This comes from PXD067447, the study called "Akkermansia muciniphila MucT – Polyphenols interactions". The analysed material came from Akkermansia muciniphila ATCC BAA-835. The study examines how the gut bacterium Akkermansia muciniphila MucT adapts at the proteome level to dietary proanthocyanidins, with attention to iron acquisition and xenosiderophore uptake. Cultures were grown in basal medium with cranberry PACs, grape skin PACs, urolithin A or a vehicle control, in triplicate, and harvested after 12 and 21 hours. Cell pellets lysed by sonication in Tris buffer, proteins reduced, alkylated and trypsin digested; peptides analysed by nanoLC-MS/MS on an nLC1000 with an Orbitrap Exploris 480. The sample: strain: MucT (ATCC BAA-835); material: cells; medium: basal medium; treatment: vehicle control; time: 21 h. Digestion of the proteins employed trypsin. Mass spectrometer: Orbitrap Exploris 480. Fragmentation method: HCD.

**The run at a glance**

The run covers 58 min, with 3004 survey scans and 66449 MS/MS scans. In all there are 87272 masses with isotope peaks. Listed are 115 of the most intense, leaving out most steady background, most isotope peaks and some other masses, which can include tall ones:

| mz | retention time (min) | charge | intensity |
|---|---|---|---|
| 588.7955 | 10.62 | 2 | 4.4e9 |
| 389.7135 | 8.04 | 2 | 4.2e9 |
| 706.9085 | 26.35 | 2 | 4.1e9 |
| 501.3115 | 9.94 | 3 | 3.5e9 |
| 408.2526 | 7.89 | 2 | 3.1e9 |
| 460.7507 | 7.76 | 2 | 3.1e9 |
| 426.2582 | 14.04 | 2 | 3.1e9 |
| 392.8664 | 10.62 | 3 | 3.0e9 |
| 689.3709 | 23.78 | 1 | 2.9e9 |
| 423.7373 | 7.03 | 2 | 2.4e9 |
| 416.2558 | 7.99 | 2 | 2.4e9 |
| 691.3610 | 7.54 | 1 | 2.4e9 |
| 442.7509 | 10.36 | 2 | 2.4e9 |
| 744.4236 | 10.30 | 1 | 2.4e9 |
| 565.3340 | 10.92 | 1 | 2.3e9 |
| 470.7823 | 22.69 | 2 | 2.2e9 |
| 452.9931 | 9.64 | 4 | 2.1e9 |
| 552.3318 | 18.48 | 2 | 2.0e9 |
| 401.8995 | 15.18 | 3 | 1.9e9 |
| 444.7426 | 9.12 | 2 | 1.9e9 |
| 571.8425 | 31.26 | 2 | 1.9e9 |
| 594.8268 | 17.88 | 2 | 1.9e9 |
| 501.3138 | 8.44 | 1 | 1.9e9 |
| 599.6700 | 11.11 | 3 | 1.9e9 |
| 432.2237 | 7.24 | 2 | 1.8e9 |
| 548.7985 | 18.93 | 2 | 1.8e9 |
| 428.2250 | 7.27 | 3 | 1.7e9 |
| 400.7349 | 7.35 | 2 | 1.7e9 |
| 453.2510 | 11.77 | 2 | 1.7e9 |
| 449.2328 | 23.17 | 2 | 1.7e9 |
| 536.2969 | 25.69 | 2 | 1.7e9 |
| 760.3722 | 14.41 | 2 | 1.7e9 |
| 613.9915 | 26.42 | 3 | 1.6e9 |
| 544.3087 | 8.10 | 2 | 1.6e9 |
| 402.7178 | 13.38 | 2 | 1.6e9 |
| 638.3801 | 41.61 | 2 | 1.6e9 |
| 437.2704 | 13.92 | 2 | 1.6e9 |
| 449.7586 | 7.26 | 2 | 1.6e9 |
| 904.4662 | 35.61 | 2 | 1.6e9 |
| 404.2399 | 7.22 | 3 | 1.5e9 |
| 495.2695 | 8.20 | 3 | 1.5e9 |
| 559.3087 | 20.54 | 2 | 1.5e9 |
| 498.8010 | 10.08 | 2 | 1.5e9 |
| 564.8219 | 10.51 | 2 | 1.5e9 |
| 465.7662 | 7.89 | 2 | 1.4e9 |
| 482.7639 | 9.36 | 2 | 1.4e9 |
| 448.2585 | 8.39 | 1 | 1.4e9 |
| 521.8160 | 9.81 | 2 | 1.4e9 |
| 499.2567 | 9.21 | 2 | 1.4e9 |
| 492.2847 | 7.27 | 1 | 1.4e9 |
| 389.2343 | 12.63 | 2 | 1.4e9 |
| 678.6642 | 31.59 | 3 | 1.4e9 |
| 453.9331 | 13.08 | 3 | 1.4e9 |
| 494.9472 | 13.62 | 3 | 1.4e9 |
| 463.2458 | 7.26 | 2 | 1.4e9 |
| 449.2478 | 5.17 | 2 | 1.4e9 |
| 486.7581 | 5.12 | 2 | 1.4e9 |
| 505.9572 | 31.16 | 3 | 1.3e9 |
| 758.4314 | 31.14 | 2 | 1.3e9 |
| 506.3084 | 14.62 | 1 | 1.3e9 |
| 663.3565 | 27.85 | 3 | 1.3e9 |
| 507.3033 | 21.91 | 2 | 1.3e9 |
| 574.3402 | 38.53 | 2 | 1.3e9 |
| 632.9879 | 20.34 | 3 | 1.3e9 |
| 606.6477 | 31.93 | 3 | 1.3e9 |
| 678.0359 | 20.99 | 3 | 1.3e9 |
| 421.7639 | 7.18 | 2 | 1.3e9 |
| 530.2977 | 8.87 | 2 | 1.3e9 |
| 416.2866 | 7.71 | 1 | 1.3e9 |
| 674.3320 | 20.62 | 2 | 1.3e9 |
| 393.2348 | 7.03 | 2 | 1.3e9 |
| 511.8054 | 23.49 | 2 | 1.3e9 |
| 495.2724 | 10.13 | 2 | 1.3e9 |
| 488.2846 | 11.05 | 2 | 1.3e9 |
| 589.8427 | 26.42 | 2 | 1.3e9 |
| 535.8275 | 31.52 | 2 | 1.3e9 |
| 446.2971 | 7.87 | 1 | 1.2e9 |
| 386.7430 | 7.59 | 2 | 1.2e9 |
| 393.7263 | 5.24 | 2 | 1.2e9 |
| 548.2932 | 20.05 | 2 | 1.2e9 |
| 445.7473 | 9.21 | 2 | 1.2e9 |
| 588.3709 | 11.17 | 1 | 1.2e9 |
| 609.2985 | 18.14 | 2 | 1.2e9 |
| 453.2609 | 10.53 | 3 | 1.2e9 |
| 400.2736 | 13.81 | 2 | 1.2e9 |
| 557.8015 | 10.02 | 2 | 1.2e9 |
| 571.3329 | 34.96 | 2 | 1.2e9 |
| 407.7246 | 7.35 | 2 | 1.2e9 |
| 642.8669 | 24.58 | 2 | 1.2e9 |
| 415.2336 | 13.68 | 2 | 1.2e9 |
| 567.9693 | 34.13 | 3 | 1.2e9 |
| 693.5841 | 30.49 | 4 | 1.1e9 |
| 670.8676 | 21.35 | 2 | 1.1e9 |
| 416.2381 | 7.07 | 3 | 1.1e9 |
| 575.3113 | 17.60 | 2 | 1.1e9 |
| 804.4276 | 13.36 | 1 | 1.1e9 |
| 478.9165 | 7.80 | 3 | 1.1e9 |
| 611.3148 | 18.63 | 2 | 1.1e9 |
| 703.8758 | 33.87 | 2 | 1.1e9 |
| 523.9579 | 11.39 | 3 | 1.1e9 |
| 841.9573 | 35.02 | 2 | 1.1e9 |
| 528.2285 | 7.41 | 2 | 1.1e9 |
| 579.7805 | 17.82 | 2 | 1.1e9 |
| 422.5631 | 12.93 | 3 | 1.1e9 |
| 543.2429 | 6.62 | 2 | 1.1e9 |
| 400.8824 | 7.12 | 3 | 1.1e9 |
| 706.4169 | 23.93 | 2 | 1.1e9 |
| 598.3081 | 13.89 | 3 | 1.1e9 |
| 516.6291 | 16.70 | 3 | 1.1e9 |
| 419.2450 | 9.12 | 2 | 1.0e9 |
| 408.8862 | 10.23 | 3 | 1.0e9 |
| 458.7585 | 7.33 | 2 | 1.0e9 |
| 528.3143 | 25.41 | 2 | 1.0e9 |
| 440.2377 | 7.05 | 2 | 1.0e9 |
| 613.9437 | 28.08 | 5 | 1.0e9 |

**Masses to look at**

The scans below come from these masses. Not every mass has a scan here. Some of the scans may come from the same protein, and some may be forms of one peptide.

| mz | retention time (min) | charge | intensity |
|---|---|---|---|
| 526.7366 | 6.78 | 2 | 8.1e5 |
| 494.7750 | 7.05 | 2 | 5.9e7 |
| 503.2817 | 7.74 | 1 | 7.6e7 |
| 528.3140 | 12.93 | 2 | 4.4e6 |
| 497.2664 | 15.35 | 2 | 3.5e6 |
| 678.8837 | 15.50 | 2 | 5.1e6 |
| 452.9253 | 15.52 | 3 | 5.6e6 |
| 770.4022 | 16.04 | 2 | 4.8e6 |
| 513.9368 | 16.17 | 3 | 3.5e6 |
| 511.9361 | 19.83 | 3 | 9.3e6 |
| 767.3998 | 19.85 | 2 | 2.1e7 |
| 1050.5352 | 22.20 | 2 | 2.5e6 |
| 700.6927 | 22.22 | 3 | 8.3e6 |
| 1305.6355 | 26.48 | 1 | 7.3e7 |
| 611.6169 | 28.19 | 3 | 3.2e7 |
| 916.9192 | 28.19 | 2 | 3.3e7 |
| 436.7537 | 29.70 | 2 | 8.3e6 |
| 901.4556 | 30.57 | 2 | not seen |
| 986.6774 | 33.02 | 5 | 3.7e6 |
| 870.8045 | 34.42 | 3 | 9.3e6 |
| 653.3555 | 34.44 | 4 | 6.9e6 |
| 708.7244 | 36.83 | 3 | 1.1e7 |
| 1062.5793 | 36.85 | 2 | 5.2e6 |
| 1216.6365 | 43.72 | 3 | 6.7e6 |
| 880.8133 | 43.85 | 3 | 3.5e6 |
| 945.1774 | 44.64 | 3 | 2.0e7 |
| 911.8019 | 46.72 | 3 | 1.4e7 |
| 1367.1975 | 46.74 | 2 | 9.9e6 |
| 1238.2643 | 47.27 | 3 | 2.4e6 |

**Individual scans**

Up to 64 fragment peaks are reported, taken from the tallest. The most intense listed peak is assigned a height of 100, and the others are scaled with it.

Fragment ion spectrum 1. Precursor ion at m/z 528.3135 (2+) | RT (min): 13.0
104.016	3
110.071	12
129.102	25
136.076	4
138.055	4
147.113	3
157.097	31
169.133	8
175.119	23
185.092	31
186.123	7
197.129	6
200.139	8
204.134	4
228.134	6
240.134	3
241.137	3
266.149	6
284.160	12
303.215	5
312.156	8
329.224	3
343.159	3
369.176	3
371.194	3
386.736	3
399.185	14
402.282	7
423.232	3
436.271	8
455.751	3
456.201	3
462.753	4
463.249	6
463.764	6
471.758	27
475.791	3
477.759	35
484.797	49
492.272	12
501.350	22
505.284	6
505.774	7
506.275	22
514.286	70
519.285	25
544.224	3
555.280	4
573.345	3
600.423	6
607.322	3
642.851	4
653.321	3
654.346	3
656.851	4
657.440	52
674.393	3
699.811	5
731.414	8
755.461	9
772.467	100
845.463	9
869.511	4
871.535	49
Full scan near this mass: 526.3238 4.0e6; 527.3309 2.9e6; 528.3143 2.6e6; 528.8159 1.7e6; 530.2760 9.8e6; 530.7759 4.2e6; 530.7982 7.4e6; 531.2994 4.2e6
Fragment matches:
157.097: a2
169.133: PV-CO internal
175.119: y1
185.092: b2
197.129: PV internal
266.149: b3-H2O
284.160: b3
303.215: y2
312.156: PVD internal
329.224: y6++
369.176: PVDG internal
371.194: a4
386.736: y7++
399.185: b4
402.282: y3
436.271: y8++
475.791: y9-H2O++
484.797: y9++
501.350: y4
555.280: b6
600.423: y5
654.346: b7
657.440: y6
772.467: y7
871.535: y8
Leading candidate: SPVDGVVVKR [99%]

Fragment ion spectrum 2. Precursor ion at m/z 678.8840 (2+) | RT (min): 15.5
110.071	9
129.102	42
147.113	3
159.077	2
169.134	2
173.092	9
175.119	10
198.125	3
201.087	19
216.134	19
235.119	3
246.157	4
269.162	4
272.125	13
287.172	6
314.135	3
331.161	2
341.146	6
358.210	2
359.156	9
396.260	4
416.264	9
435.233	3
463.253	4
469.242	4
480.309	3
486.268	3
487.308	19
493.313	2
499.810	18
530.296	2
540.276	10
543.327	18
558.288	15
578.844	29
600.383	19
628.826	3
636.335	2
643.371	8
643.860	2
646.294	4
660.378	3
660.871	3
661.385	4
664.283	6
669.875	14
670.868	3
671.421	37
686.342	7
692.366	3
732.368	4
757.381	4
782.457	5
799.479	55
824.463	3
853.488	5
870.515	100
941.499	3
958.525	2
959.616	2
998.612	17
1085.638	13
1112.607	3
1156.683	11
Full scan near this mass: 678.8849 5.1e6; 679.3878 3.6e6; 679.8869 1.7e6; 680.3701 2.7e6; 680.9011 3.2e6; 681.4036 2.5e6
Fragment matches:
159.077: AS internal
173.092: a2
175.119: y1
198.125: SK-H2O internal
201.087: b2
216.134: SK internal
246.157: y2
269.162: ASK-H2O internal
272.125: b3
287.172: ASK internal
331.161: a4
341.146: b4-H2O
358.210: ASKA internal
359.156: b4
416.264: y4
469.242: b5-H2O
499.810: y10++
530.296: a6
540.276: b6-H2O
543.327: y11++
558.288: b6
578.844: y12++
600.383: y6
643.371: y13++
669.875: precursor-H2O++
671.421: y7
686.342: b7
757.381: b8
782.457: y8-NH3
799.479: y8
853.488: y9-NH3
870.515: y9
941.499: b10
998.612: y10
1085.638: y11
1156.683: y12
Leading candidate: AEASKAQAIAGIAR [99%]

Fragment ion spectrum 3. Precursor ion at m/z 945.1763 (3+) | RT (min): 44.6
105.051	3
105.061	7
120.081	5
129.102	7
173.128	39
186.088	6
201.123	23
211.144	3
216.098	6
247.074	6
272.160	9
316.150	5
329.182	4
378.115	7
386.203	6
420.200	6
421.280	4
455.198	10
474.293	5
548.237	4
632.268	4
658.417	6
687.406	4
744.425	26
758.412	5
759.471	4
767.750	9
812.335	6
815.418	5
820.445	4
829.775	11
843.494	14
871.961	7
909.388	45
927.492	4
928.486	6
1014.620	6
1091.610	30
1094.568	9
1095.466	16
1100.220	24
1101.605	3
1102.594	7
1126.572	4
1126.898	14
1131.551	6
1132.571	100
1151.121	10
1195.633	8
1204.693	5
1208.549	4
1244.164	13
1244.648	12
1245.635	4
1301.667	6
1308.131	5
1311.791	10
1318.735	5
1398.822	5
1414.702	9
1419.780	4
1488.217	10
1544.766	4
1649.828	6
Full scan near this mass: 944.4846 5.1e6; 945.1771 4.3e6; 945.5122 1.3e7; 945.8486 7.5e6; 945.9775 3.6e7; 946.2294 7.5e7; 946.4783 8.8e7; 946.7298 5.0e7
Fragment matches:
120.081: imm(F)
129.102: y1-H2O
173.128: y3++
201.123: b2
316.150: b3
329.182: ITN internal
474.293: y4
632.268: b6
687.406: y6
744.425: y7
815.418: b16++
843.494: y8
871.961: b17++
1091.610: y10
1131.551: b11
1204.693: y11
1301.667: b13
1318.735: y12
1419.780: y13
Leading candidate: ISDANMSGNKLLGITNLFTVGNVEVVK [99%]
Probable co-eluting peptide: TVANPPLIFNVNWFRKDKNGNFIWPGYGDNMR (4+), giving b3 272.160, b4 386.203, y3 420.200, y7 812.335, y8 909.388, y9 1095.466, y10 1208.549

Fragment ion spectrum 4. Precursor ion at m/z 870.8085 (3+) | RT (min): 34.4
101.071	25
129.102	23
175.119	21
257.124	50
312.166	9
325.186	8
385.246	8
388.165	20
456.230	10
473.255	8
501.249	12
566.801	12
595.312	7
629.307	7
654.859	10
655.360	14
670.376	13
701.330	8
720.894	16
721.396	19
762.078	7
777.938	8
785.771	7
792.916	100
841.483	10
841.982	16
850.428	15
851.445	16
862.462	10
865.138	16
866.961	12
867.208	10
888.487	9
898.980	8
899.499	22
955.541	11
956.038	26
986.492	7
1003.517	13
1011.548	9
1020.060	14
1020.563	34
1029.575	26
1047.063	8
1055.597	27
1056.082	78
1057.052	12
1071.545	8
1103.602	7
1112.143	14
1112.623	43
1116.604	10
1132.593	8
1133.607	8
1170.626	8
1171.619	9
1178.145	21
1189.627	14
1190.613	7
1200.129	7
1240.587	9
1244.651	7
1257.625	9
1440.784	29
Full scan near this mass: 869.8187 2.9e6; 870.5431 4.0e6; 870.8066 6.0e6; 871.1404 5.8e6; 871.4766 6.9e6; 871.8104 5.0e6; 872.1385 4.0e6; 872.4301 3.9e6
Fragment matches:
101.071: a2
129.102: y1-H2O
257.124: b3
325.186: PVQ internal
388.165: b4
473.255: a5
501.249: b5
701.330: b7
720.894: y13++
721.396: y13++ iso1
841.483: y15++
841.982: y15++ iso1
888.487: y8
955.541: y17++
986.492: y9-NH3
1003.517: y9
1011.548: y18-NH3++
1020.060: y18++
1020.563: y18++ iso1
1047.063: y19-NH3++
1103.602: y20-NH3++
1116.604: y10
1170.626: b11
1244.651: y11
1440.784: y13
Leading candidate: AGQMLAEIDKLPVQLDVQRAEASK [90%]

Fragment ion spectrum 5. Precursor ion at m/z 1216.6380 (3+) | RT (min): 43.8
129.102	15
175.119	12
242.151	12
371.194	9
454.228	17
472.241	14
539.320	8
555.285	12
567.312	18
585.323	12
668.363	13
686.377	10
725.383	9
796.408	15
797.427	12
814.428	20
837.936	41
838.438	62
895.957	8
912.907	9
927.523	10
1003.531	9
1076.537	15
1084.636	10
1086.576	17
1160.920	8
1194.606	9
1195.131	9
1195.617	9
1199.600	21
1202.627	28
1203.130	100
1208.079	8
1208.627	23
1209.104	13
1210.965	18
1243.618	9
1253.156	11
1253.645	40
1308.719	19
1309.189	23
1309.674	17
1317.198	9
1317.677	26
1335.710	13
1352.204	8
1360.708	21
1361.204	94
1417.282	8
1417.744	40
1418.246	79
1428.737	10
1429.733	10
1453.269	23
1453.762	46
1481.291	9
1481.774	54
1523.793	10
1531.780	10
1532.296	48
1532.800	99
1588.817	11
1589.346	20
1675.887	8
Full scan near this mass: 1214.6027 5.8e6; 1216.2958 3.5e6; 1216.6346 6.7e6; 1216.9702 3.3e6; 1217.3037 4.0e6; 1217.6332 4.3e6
Fragment matches:
175.119: y1
242.151: b3
371.194: b4
454.228: b5-H2O
472.241: b5
567.312: b6-H2O
585.323: b6
668.363: b7-H2O
686.377: b7
725.383: b8-H2O
796.408: b9-H2O
814.428: b9
838.438: y16++
895.957: y17++
927.523: b10
1076.537: y20++
1194.606: y23-NH3++
1203.130: y23++
1210.965: precursor-NH3+++
1253.645: y24++
1309.189: y25-NH3++
1317.677: y25++
1352.204: y26-H2O++
1361.204: y26++
1417.744: y27++
1418.246: y27++ iso1
1453.269: y28++
1453.762: y28++ iso1
1481.774: y29++
1523.793: y30-NH3++
1532.296: y30++
1532.800: y30++ iso1
1588.817: y31++
1675.887: y16
Leading candidate: AGIETLTGALSQTPGVFTLDGGGTWQRGSVSN[Deamidated]TVIR [40%] or AGIETLTGALSQTPGVFTLDGGGTWQ[Deamidated]RGSVSNTVIR [35%]
The site of the modification is ambiguous.

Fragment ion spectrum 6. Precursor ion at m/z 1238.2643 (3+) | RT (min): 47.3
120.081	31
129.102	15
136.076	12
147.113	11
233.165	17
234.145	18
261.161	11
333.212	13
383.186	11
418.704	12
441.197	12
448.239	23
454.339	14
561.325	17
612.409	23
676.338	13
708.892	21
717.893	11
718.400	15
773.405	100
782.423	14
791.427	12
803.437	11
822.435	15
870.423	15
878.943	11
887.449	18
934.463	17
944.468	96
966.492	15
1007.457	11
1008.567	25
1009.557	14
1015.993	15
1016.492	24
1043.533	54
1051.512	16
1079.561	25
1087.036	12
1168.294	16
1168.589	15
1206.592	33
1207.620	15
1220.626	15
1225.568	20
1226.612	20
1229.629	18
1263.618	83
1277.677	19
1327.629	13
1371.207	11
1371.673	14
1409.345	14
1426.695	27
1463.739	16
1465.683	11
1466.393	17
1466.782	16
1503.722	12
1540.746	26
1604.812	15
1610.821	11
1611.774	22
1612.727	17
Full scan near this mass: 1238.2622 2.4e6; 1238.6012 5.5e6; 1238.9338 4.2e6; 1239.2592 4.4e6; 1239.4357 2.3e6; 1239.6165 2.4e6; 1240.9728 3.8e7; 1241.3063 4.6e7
Fragment matches:
120.081: imm(F)
129.102: y1-H2O
136.076: imm(Y)
147.113: y1
233.165: a2
234.145: y2
261.161: b2
333.212: y3
441.197: PDLD internal
448.239: y4
561.325: y5
676.338: y6
773.405: y7
870.423: b16++
887.449: y8
934.463: b17++
944.468: y9
1015.993: b18++
1016.492: b18++ iso1
1043.533: y10
1051.512: b19++
1079.561: b11
1087.036: b20++
1206.592: y11
1225.568: b22++
1263.618: y12
1277.677: b13
1426.695: y13
1463.739: b14
1540.746: y14
1610.821: b15
1611.774: y15
Leading candidate: IFGSVGSGFRAPTWFEQYAANYGYVGNPDLDVSK [99%]

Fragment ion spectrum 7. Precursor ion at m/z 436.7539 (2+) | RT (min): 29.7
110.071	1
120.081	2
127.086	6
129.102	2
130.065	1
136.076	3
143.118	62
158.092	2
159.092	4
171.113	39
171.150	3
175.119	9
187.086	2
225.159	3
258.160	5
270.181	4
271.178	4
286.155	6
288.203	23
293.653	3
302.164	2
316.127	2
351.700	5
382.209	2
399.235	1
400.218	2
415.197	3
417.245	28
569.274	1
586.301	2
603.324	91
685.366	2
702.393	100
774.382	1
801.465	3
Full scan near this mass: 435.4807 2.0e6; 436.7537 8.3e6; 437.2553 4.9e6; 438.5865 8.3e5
Fragment matches:
143.118: a2
158.092: y1-NH3
159.092: imm(W)
171.113: b2
175.119: y1
258.160: VW-CO internal
270.181: b3
271.178: y2-NH3
286.155: VW internal
288.203: y2
293.653: y4-NH3++
302.164: y4++
316.127: WE internal
351.700: y5++
399.235: y3-H2O
400.218: y3-NH3
415.197: VWE internal
417.245: y3
586.301: y4-NH3
603.324: y4
685.366: y5-NH3
702.393: y5
801.465: y6
Leading candidate: AVVWELR [99%]

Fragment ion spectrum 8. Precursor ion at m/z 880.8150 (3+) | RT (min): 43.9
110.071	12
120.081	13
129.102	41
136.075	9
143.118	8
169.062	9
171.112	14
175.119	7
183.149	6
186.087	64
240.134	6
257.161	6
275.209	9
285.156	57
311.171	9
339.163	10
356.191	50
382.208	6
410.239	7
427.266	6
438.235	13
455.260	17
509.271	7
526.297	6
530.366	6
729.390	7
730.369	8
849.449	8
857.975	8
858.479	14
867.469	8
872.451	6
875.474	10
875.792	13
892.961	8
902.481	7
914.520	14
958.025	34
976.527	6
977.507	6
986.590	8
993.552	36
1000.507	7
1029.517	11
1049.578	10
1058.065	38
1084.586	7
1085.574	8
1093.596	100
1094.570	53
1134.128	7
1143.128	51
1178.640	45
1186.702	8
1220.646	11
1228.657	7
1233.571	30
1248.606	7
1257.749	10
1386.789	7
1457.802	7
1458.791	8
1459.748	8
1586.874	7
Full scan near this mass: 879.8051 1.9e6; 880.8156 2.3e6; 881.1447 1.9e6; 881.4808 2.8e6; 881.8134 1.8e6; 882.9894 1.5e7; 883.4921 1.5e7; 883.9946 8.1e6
Fragment matches:
129.102: y1-H2O
143.118: VA-CO internal
169.062: b2-NH3
171.112: VA internal
186.087: b2
257.161: a3
275.209: y2
285.156: b3
339.163: b4-NH3
356.191: b4
427.266: a5
438.235: b5-NH3
455.260: b5
509.271: b6-NH3
526.297: b6
530.366: y5
849.449: y16-NH3++
857.975: y16++
858.479: y16++ iso1
914.520: y17++
958.025: y18++
986.590: y9
993.552: y19++
1058.065: y20++
1084.586: y21-H2O++
1093.596: y21++
1134.128: y22-H2O++
1143.128: y22++
1178.640: y23++
1186.702: y11
1257.749: y12
1386.789: y13
1586.874: y15
Leading candidate: ANVAVAEASLQEAEASLKQAEAALKK [99%]

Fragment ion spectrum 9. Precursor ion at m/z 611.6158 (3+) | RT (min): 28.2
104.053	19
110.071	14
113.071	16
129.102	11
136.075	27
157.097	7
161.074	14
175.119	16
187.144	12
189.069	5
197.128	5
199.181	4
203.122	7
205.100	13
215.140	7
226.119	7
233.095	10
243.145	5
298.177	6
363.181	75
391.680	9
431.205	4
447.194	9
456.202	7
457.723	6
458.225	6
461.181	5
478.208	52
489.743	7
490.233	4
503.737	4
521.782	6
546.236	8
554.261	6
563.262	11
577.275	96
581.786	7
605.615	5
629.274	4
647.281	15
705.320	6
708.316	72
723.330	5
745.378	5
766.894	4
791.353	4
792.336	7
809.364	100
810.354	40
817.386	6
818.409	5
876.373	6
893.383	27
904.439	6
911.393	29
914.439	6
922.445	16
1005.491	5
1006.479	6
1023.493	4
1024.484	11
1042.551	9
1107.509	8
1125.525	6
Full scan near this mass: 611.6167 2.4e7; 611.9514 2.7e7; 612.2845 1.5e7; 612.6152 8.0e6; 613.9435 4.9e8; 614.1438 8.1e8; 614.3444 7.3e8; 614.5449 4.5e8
Fragment matches:
104.053: imm(M)
136.075: imm(Y)
161.074: a2
175.119: y1
187.144: TL-CO internal
189.069: b2
197.128: TL-H2O internal
205.100: TM-CO internal
215.140: TL internal
233.095: TM internal
243.145: NK internal
363.181: y3
431.205: b4
447.194: b8-H2O++
456.202: b8++
461.181: y4-NH3
478.208: y4
503.737: b9-H2O++
546.236: b5
554.261: b10-H2O++
563.262: b10++
577.275: y5
605.615: precursor-H2O+++
629.274: b6-H2O
647.281: b6
708.316: y6
791.353: y7-H2O
792.336: b7-H2O
809.364: y7
893.383: b8-H2O
904.439: y8-H2O
911.393: b8
922.445: y8
1005.491: y9-H2O
1023.493: y9
1024.484: b9
1107.509: b10-H2O
1125.525: b10
Leading candidate: GMNKDTYTLTMVDGMR [99%]

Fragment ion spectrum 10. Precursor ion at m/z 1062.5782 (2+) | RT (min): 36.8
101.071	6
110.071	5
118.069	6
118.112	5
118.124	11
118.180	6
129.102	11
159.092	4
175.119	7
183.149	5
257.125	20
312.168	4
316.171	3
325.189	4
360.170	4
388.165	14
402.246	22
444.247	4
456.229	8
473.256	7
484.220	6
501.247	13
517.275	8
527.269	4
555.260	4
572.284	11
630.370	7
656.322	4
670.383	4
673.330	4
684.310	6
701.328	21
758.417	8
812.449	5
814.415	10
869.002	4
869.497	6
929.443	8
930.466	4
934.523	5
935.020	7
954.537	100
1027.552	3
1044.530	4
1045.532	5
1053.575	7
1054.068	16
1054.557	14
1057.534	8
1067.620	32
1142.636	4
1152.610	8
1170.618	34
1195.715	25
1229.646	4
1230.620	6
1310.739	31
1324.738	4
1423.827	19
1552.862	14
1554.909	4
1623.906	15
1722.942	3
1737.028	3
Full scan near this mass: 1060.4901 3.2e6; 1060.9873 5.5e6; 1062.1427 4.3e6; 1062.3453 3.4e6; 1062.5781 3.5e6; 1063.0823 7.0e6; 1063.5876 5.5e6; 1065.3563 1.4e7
Compared with scan 4, this peptide measures about 486.26 Da lighter. Recurring here: scan 4's b3, b4, b5, b7 and b11. Moved by the same mass: scan 4's y13 to 954.537 (y8 here).
Fragment matches:
101.071: a2
175.119: y1
257.125: b3
316.171: MLA internal
325.189: PVQ internal
360.170: a4
388.165: b4
402.246: y3
473.256: a5
484.220: b5-NH3
501.247: b5
517.275: y4
555.260: b6-NH3
572.284: b6
673.330: a7
701.328: b7
758.417: y6
812.449: y14++
814.415: b8
869.002: y15++
869.497: y15++ iso1
929.443: b9
934.523: y16++
935.020: y16++ iso1
954.537: y8
1053.575: precursor-H2O++
1054.068: precursor-NH3++
1057.534: b10
1067.620: y9
1152.610: b11-H2O
1170.618: b11
1195.715: y10
1310.739: y11
1423.827: y12
1552.862: y13
1623.906: y14
Leading candidate: AGQMLAEIDKLPVQLDVQR [99%]

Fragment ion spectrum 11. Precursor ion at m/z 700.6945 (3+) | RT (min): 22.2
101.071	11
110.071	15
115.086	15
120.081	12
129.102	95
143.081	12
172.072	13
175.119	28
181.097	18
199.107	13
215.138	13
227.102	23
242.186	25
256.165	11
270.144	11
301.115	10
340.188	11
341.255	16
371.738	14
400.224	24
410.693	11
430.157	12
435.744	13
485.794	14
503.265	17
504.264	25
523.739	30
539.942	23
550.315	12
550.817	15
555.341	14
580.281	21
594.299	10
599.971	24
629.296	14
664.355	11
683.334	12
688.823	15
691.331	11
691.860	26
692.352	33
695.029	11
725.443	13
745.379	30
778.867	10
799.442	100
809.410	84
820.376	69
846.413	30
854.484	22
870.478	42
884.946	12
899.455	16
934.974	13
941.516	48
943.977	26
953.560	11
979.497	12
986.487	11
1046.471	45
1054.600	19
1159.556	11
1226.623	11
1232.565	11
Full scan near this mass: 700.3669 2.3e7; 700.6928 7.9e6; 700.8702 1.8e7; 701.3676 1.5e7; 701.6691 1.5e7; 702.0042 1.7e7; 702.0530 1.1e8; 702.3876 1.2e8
Fragment matches:
101.071: imm(Q)
115.086: a2
120.081: imm(F)
129.102: y1-H2O
143.081: b2
256.165: LAA internal
301.115: DGQ internal
340.188: PEL internal
400.224: y7++
410.693: b7++
435.744: y8++
523.739: b9++
580.281: b10++
691.331: b13-NH3++
799.442: y7
820.376: b7
870.478: y8
884.946: b16++
941.516: y9
979.497: y17++
1046.471: b9
1054.600: y10
1159.556: b10
Leading candidate: AAFDRMQPELAAPVRDGQK [90%]

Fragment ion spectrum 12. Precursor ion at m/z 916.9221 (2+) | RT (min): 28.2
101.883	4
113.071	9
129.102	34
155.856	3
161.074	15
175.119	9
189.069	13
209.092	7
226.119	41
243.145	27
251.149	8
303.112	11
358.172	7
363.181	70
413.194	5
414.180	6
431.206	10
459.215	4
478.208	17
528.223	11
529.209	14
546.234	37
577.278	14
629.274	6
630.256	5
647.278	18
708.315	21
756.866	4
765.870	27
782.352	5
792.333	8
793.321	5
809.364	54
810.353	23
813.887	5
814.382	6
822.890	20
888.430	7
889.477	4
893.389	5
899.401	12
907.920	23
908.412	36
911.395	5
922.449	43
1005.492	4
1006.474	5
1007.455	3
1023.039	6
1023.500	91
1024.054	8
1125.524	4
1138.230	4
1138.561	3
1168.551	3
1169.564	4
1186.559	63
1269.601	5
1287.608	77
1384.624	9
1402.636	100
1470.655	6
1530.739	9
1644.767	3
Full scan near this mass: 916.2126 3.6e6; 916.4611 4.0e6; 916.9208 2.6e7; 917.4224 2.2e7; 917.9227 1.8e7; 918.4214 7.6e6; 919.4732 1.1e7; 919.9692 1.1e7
The same neutral mass as scan 9, at another charge and at about the same time. Shared peaks include scan 9's y1, y3, y4, y5, y6, y7, y8 and y9.
Fragment matches:
161.074: a2
175.119: y1
189.069: b2
243.145: NK internal
303.112: b3
358.172: NKD internal
363.181: y3
413.194: b4-H2O
414.180: b4-NH3
431.206: b4
478.208: y4
528.223: b5-H2O
529.209: b5-NH3
546.234: b5
577.278: y5
629.274: b6-H2O
630.256: b6-NH3
647.278: b6
708.315: y6
756.866: y13-H2O++
765.870: y13++
782.352: a7
792.333: b7-H2O
793.321: b7-NH3
809.364: y7
810.353: b7
813.887: y14-H2O++
814.382: y14-NH3++
822.890: y14++
893.389: b8-H2O
907.920: precursor-H2O++
908.412: precursor-NH3++
911.395: b8
922.449: y8
1005.492: y9-H2O
1006.474: b9-H2O
1007.455: b9-NH3
1023.500: y9
1125.524: b10
1168.551: y10-H2O
1169.564: y10-H2O iso1
1186.559: y10
1269.601: y11-H2O
1287.608: y11
1384.624: y12-H2O
1402.636: y12
1470.655: b13
1530.739: y13
1644.767: y14
Leading candidate: GMNKDTYTLTMVDGMR [99%]

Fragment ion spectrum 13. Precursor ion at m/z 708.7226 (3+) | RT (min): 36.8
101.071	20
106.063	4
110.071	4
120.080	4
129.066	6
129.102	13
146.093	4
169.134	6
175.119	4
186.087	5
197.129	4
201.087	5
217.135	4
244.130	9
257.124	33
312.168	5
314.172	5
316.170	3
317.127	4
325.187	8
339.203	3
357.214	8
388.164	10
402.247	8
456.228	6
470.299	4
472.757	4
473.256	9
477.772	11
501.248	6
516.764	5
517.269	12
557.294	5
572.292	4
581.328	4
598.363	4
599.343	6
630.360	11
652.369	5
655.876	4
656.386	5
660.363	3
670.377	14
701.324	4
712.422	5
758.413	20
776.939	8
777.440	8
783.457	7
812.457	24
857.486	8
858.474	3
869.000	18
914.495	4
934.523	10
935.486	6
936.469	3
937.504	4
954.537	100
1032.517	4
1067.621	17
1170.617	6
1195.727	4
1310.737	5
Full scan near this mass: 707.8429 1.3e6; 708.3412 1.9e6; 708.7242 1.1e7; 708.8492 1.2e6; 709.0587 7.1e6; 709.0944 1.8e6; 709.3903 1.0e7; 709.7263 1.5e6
Same neutral mass as scan 10, at another charge and at about the same time. Recurring here: scan 10's y6, y8, y9, y10, y11, y14++, y15++ and y16++.
Fragment matches:
101.071: a2
129.066: b2
169.134: PV-CO internal
175.119: y1
186.087: GQ internal
197.129: PV internal
201.087: AE internal
244.130: DK internal
257.124: b3
314.172: LAE internal
316.170: MLA internal
317.127: GQM internal
325.187: PVQ internal
357.214: IDK internal
388.164: b4
402.247: y3
470.299: IDKL internal
473.256: a5
477.772: y8++
501.248: b5
517.269: y4
572.292: b6
598.363: y10++
630.360: y5
652.369: PVQLDV internal
655.876: y11++
701.324: b7
712.422: y12++
758.413: y6
776.939: y13++
777.440: y13++ iso1
812.457: y14++
857.486: y7
869.000: y15++
934.523: y16++
937.504: y8-NH3
954.537: y8
1067.621: y9
1170.617: b11
1195.727: y10
1310.737: y11
Leading candidate: AGQMLAEIDKLPVQLDVQR [99%]

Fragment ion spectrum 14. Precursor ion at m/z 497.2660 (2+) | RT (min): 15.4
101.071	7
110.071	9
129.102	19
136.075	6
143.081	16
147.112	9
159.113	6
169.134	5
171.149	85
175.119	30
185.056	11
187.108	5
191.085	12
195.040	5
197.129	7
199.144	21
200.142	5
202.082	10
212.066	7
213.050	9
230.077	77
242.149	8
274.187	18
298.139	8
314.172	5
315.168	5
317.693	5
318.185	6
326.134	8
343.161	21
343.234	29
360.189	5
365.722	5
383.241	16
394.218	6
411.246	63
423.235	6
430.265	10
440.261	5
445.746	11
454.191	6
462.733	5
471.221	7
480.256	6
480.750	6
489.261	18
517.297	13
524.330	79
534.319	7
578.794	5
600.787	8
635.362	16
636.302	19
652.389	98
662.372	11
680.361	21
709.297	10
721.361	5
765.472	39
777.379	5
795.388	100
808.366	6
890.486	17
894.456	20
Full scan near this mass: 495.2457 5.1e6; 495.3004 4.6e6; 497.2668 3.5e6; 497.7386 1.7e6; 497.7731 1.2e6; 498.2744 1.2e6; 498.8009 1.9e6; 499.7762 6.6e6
Fragment matches:
129.102: y1-H2O
136.075: imm(Y)
147.112: y1
171.149: a2
199.144: b2
314.172: b3
343.234: y3
430.265: y4
517.297: y5
680.361: y6
777.379: y7-H2O
795.388: y7
894.456: y8
Leading candidate: VVDYSSPVK [99%]

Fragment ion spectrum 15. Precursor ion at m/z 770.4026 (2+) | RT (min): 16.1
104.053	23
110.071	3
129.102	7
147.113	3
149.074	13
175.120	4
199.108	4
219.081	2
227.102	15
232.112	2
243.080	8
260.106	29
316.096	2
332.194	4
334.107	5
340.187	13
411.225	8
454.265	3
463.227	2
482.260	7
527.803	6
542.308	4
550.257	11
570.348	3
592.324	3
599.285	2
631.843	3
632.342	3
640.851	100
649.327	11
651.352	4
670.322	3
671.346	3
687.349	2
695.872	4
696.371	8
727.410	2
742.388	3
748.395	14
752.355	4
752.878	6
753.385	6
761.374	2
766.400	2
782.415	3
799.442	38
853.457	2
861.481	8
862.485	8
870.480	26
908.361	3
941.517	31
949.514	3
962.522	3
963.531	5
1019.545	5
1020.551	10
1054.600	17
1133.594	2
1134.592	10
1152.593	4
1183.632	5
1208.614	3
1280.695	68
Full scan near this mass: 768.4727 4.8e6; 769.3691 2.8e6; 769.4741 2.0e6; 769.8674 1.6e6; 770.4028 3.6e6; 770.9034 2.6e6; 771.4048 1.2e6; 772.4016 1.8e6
Relative to scan 11, the neutral mass is about 560.27 Da lighter. Shared peaks include that scan's y7, y8, y9 and y10. Shifted by that mass: scan 11's b7 to 260.106 (b2 here), b10 to 599.285 (b5 here).
Fragment matches:
104.053: imm(M)
129.102: y1-H2O
147.113: y1
199.108: PE-CO internal
227.102: PE internal
232.112: a2
243.080: b2-NH3
260.106: b2
332.194: y3
340.187: PEL internal
411.225: PELA internal
482.260: PELAA internal
527.803: y10++
592.324: y11++
599.285: b5
631.843: y12-H2O++
632.342: y12-NH3++
640.851: y12++
670.322: b6
695.872: y13-H2O++
696.371: y13-NH3++
782.415: y7-NH3
799.442: y7
853.457: y8-NH3
870.480: y8
941.517: y9
1054.600: y10
1183.632: y11
1208.614: b11
1280.695: y12
Leading candidate: MQPELAAPVRDGQK [99%]

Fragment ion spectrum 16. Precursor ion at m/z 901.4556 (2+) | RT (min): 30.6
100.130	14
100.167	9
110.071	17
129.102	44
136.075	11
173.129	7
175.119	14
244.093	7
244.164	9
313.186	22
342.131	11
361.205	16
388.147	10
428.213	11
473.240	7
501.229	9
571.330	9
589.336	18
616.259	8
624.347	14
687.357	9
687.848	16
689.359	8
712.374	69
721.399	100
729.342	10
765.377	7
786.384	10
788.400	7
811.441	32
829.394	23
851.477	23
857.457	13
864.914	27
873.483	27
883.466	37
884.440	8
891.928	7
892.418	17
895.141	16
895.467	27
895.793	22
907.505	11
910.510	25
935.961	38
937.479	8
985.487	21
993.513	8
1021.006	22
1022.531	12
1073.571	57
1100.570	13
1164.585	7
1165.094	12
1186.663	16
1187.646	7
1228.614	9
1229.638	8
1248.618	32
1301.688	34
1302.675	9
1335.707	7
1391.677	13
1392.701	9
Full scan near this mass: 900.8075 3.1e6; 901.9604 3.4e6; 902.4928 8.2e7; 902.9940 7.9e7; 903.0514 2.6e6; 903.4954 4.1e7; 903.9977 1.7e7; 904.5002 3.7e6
Fragment matches:
136.075: imm(Y)
175.119: y1
388.147: b4
473.240: y5
501.229: b5
616.259: b6
712.374: y8
729.342: b7
811.441: y9
910.510: y10
1073.571: y11
1186.663: y12
1301.688: y13
Leading candidate: GSDQIDIYVVPAASGPGR [99%]

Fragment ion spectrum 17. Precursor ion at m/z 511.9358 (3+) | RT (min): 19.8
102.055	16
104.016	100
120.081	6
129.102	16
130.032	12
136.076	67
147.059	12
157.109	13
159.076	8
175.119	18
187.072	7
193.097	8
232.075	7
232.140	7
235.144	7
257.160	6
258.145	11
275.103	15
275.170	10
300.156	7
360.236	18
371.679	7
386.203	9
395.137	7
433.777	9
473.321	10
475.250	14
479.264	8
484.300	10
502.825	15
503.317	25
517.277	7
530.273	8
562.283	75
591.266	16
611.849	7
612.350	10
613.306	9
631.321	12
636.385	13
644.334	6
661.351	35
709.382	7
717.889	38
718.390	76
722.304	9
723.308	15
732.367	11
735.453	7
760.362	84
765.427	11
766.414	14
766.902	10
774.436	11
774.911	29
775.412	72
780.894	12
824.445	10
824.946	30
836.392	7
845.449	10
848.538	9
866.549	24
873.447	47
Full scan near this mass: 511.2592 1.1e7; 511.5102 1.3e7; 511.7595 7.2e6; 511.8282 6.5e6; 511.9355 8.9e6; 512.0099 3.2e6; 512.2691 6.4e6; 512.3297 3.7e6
Fragment matches:
102.055: imm(E)
120.081: imm(F)
129.102: y1-H2O
257.160: y2-H2O
258.145: y2-NH3
275.170: y2
371.679: b6-H2O++
386.203: y3-H2O
475.250: y4
530.273: b4
562.283: y5
613.306: b5-H2O
631.321: b5
661.351: y6
732.367: a6
760.362: b6
774.436: y7
845.449: a7
873.447: b7
Leading candidate: FRPETELVSAEQK [99%]

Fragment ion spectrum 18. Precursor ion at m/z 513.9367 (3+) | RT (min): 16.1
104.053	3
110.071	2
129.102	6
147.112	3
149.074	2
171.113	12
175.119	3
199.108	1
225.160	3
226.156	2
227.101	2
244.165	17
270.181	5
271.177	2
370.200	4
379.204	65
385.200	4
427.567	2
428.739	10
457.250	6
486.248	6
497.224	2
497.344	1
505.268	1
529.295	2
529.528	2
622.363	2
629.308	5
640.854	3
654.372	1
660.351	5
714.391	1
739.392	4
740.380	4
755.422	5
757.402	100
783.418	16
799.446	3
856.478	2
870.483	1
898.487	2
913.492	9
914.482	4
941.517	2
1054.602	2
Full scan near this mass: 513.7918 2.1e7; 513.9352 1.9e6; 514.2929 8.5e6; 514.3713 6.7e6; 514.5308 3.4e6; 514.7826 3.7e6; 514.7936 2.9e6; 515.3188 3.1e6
Same neutral mass as scan 15, at another charge and at about the same time. Shared peaks include scan 15's y1, y7, y8, y9, y10 and y12++.
Fragment matches:
104.053: imm(M)
129.102: y1-H2O
147.112: y1
640.854: y12++
799.446: y7
870.483: y8
941.517: y9
1054.602: y10
Leading candidate: MQPELAAPVRDGQK [90%]

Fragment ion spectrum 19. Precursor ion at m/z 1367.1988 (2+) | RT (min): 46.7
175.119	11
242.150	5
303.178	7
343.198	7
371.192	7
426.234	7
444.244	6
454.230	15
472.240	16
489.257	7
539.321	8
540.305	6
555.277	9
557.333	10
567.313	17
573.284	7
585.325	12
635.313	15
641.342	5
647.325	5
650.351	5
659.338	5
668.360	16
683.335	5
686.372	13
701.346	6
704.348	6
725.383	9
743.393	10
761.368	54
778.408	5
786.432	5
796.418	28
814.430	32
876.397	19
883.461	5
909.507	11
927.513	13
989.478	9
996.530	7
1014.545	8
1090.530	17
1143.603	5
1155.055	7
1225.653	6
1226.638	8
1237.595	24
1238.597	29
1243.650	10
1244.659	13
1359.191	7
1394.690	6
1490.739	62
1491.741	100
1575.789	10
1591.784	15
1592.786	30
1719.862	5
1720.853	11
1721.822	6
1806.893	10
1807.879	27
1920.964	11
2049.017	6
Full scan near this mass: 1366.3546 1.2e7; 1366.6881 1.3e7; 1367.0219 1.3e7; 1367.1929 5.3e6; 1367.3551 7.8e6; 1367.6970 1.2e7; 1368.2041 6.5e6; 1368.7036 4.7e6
Fragment matches:
175.119: y1
242.150: b3
303.178: y2
343.198: a4
371.192: b4
444.244: a5
454.230: b5-H2O
472.240: b5
489.257: y3
557.333: a6
567.313: b6-H2O
585.325: b6
647.325: y5
668.360: b7-H2O
686.372: b7
704.348: y6
725.383: b8-H2O
743.393: b8
761.368: y7
786.432: a9
796.418: b9-H2O
814.430: b9
876.397: y8
909.507: b10-H2O
927.513: b10
989.478: y9
996.530: b11-H2O
1014.545: b11
1090.530: y10
1225.653: b13-H2O
1237.595: y11
1238.597: y11 iso1
1243.650: b13
1244.659: b13 iso1
1490.739: y14
1491.741: y14 iso1
1591.784: y15
Leading candidate: AGIETLTGALSQTPGVFTLDGGGTWQR [99%]

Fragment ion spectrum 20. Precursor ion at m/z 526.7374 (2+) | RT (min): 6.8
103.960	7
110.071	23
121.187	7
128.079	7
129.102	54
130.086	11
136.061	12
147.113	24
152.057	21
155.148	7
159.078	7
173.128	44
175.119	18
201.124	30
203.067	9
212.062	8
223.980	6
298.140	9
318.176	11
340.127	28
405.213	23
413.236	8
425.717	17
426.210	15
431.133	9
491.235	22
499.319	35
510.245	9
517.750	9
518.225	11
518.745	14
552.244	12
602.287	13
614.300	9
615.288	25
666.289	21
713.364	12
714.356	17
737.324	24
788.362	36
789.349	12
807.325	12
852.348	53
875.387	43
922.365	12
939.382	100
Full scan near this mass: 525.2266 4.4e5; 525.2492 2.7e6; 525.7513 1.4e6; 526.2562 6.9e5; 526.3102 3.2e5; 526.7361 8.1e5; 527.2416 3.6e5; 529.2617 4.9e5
Fragment matches:
129.102: y1-H2O
130.086: y1-NH3
147.113: y1
173.128: a2
201.124: b2
203.067: SD internal
298.140: b3-H2O
318.176: y3
405.213: y4
518.225: precursor-NH3++
552.244: y5
602.287: y6-CH4SO
666.289: y6
737.324: y7
852.348: y8
875.387: y9-CH4SO
922.365: y9-NH3
939.382: y9
Leading candidate: ISDANM[Oxidation]SGNK [99%]

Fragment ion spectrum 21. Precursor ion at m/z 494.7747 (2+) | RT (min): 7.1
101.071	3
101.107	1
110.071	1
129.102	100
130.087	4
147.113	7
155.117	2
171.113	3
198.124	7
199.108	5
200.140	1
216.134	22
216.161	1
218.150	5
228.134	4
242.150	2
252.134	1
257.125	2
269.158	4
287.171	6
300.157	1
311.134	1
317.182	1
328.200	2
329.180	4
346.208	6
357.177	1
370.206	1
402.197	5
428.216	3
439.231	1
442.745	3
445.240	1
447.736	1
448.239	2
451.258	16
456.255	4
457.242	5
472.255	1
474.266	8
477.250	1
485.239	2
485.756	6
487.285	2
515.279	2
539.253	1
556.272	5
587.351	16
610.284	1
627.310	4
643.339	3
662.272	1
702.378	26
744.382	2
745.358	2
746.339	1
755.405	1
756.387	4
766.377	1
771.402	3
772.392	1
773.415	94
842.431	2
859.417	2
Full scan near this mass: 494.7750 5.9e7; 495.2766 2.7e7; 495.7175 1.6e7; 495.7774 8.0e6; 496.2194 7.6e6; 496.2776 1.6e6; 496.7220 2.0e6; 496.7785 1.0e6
Fragment matches:
101.071: imm(Q)
101.107: imm(K)
129.102: y1-H2O
130.087: y1-NH3
147.113: y1
198.124: b2-H2O
199.108: b2-NH3
200.140: y2-H2O
216.134: b2
218.150: y2
242.150: IQ internal
257.125: QQ internal
269.158: b3-H2O
287.171: b3
300.157: ADI internal
328.200: y3-H2O
329.180: y3-NH3
346.208: y3
357.177: DIQ internal
370.206: IQQ internal
402.197: b4
428.216: ADIQ internal
442.745: y8-NH3++
451.258: y8++
456.255: y4-H2O
457.242: y4-NH3
474.266: y4
485.239: DIQQ internal
487.285: a5
515.279: b5
587.351: y5
643.339: b6
702.378: y6
755.405: y7-H2O
756.387: y7-NH3
771.402: b7
773.415: y7
842.431: b8
Leading candidate: SKADIQQAK [99%]

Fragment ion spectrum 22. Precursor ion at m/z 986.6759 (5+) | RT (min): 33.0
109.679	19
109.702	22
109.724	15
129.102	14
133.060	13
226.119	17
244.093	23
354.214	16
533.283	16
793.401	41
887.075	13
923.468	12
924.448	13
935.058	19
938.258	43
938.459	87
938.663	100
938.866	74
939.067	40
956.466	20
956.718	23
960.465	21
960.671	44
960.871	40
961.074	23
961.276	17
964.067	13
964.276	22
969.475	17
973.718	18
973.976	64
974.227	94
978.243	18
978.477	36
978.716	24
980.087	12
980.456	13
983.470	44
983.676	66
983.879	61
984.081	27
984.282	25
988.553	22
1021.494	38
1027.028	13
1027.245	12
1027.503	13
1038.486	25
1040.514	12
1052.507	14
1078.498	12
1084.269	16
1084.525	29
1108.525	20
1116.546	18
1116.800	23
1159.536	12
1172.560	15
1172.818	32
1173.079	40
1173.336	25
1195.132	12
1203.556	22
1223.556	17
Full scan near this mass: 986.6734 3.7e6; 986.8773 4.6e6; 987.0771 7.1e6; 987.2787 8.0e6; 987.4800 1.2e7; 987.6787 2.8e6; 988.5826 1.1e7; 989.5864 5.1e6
Fragment matches:
129.102: y1-H2O
1116.546: y9
1159.536: y19++
Leading candidate: VKVSFTYRRLDSYFEYPTPYVDYNQWPSVPDPHLYNTEDK [45%]

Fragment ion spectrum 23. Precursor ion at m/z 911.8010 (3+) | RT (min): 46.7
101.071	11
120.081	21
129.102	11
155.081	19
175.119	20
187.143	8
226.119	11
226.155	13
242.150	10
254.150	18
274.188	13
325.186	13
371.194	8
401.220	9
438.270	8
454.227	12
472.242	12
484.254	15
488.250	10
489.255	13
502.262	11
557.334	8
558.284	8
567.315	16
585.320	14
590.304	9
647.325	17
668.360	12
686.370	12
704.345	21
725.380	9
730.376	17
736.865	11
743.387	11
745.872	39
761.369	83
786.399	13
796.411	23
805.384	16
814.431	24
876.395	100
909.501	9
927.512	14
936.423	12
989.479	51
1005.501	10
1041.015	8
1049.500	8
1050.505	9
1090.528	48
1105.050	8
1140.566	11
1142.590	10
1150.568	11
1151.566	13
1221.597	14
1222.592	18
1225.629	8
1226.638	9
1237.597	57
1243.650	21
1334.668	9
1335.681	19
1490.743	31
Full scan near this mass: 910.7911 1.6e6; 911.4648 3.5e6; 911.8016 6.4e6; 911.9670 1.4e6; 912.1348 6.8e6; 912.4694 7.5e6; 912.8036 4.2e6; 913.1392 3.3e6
Same neutral mass as scan 19, in a different charge state and at about the same time. Recurring here: scan 19's y5, y6, y7, y8, y9, y10, y11 and y14.
Fragment matches:
101.071: a2
120.081: imm(F)
155.081: PG internal
175.119: y1
242.150: b3
254.150: PGV internal
371.194: b4
401.220: PGVF internal
454.227: b5-H2O
472.242: b5
489.255: y3
502.262: PGVFT internal
567.315: b6-H2O
585.320: b6
590.304: y4
647.325: y5
668.360: b7-H2O
686.370: b7
704.345: y6
725.380: b8-H2O
736.865: y14-H2O++
743.387: b8
745.872: y14++
761.369: y7
814.431: b9
876.395: y8
909.501: b10-H2O
927.512: b10
989.479: y9
1090.528: y10
1237.597: y11
1243.650: b13
1490.743: y14
Leading candidate: AGIETLTGALSQTPGVFTLDGGGTWQR [99%]
Probable co-eluting peptide: YPQVLATLMGPDFDVR (2+), giving y2 274.188, b4 488.250, y7 805.384, y8 936.423, y9 1049.500, y11 1221.597, y12 1334.668

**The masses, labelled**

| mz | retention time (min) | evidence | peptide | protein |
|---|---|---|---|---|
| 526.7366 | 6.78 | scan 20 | ISDANM[Oxidation]SGNK | TonB-dependent receptor (A0AAX0WM98) |
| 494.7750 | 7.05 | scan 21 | SKADIQQAK | Efflux transporter, RND family, MFP subunit (B2ULQ3) |
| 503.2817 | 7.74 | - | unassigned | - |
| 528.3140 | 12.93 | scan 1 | SPVDGVVVKR | Efflux transporter, RND family, MFP subunit (B2ULQ3) |
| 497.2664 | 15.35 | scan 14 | VVDYSSPVK | Efflux transporter, RND family, MFP subunit (B2ULQ3) |
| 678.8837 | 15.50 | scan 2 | AEASKAQAIAGIAR | Efflux transporter, RND family, MFP subunit (B2ULQ3) |
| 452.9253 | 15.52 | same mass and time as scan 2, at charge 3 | AEASKAQAIAGIAR | Efflux transporter, RND family, MFP subunit (B2ULQ3) |
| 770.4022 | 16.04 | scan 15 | MQPELAAPVRDGQK | Efflux transporter, RND family, MFP subunit (B2ULQ3) |
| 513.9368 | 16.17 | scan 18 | MQPELAAPVRDGQK | Efflux transporter, RND family, MFP subunit (B2ULQ3) |
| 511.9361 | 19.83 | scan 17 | FRPETELVSAEQK | Efflux transporter, RND family, MFP subunit (B2ULQ3) |
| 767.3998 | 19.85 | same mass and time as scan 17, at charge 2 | FRPETELVSAEQK | Efflux transporter, RND family, MFP subunit (B2ULQ3) |
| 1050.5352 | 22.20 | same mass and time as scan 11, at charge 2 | AAFDRMQPELAAPVRDGQK | Efflux transporter, RND family, MFP subunit (B2ULQ3) |
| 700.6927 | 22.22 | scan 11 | AAFDRMQPELAAPVRDGQK | Efflux transporter, RND family, MFP subunit (B2ULQ3) |
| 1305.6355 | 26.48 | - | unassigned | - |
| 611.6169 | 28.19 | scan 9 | GMNKDTYTLTMVDGMR | TonB-dependent receptor (A0AAX0WM98) |
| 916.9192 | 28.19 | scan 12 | GMNKDTYTLTMVDGMR | TonB-dependent receptor (A0AAX0WM98) |
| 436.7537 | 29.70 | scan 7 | AVVWELR | Efflux transporter, RND family, MFP subunit (B2ULQ3) |
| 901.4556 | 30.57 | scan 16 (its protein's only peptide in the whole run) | GSDQIDIYVVPAASGPGR | histidine kinase (B2UQC5) (rests on one peptide) |
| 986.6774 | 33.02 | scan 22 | VKVSFTYRRLDSYFEYPTPYVDYNQWPSVPDPHLYNTEDK (only a guess) | TonB-dependent receptor (A0AAX0WM98), if the peptide is right |
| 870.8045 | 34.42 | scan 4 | AGQMLAEIDKLPVQLDVQRAEASK | Efflux transporter, RND family, MFP subunit (B2ULQ3) |
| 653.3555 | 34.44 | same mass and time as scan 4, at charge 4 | AGQMLAEIDKLPVQLDVQRAEASK | Efflux transporter, RND family, MFP subunit (B2ULQ3) |
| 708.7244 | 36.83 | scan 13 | AGQMLAEIDKLPVQLDVQR | Efflux transporter, RND family, MFP subunit (B2ULQ3) |
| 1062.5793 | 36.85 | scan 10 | AGQMLAEIDKLPVQLDVQR | Efflux transporter, RND family, MFP subunit (B2ULQ3) |
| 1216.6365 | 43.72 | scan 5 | AGIETLTGALSQTPGVFTLDGGGTWQRGSVSN[Deamidated]TVIR (only a guess) | TonB-dependent receptor (A0AAX0WM98), if the peptide is right |
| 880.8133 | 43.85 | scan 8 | ANVAVAEASLQEAEASLKQAEAALKK | Efflux transporter, RND family, MFP subunit (B2ULQ3) |
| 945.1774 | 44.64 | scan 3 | ISDANMSGNKLLGITNLFTVGNVEVVK | TonB-dependent receptor (A0AAX0WM98) |
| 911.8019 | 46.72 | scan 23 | AGIETLTGALSQTPGVFTLDGGGTWQR | TonB-dependent receptor (A0AAX0WM98) |
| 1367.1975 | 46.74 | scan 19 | AGIETLTGALSQTPGVFTLDGGGTWQR | TonB-dependent receptor (A0AAX0WM98) |
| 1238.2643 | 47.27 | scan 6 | IFGSVGSGFRAPTWFEQYAANYGYVGNPDLDVSK | TonB-dependent receptor (A0AAX0WM98) |

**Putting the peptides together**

- Scans 1, 2, 4, 7, 8, 10, 11, 13, 14, 15, 17, 18 and 21: 11 peptides of Efflux transporter, RND family, MFP subunit (Amuc_0102, B2ULQ3). These scans cover residues 81-131, 170-195, 207-216, 336-367 and 370-376 of its 465 residues.
- Scans 3, 6, 9, 12, 19, 20 and 23: 5 peptides of TonB-dependent receptor (CXT95_03385, A0AAX0WM98). These scans cover residues 79-105, 115-157 and 442-475 of its 668 residues. Scans 5 and 22 may belong here too.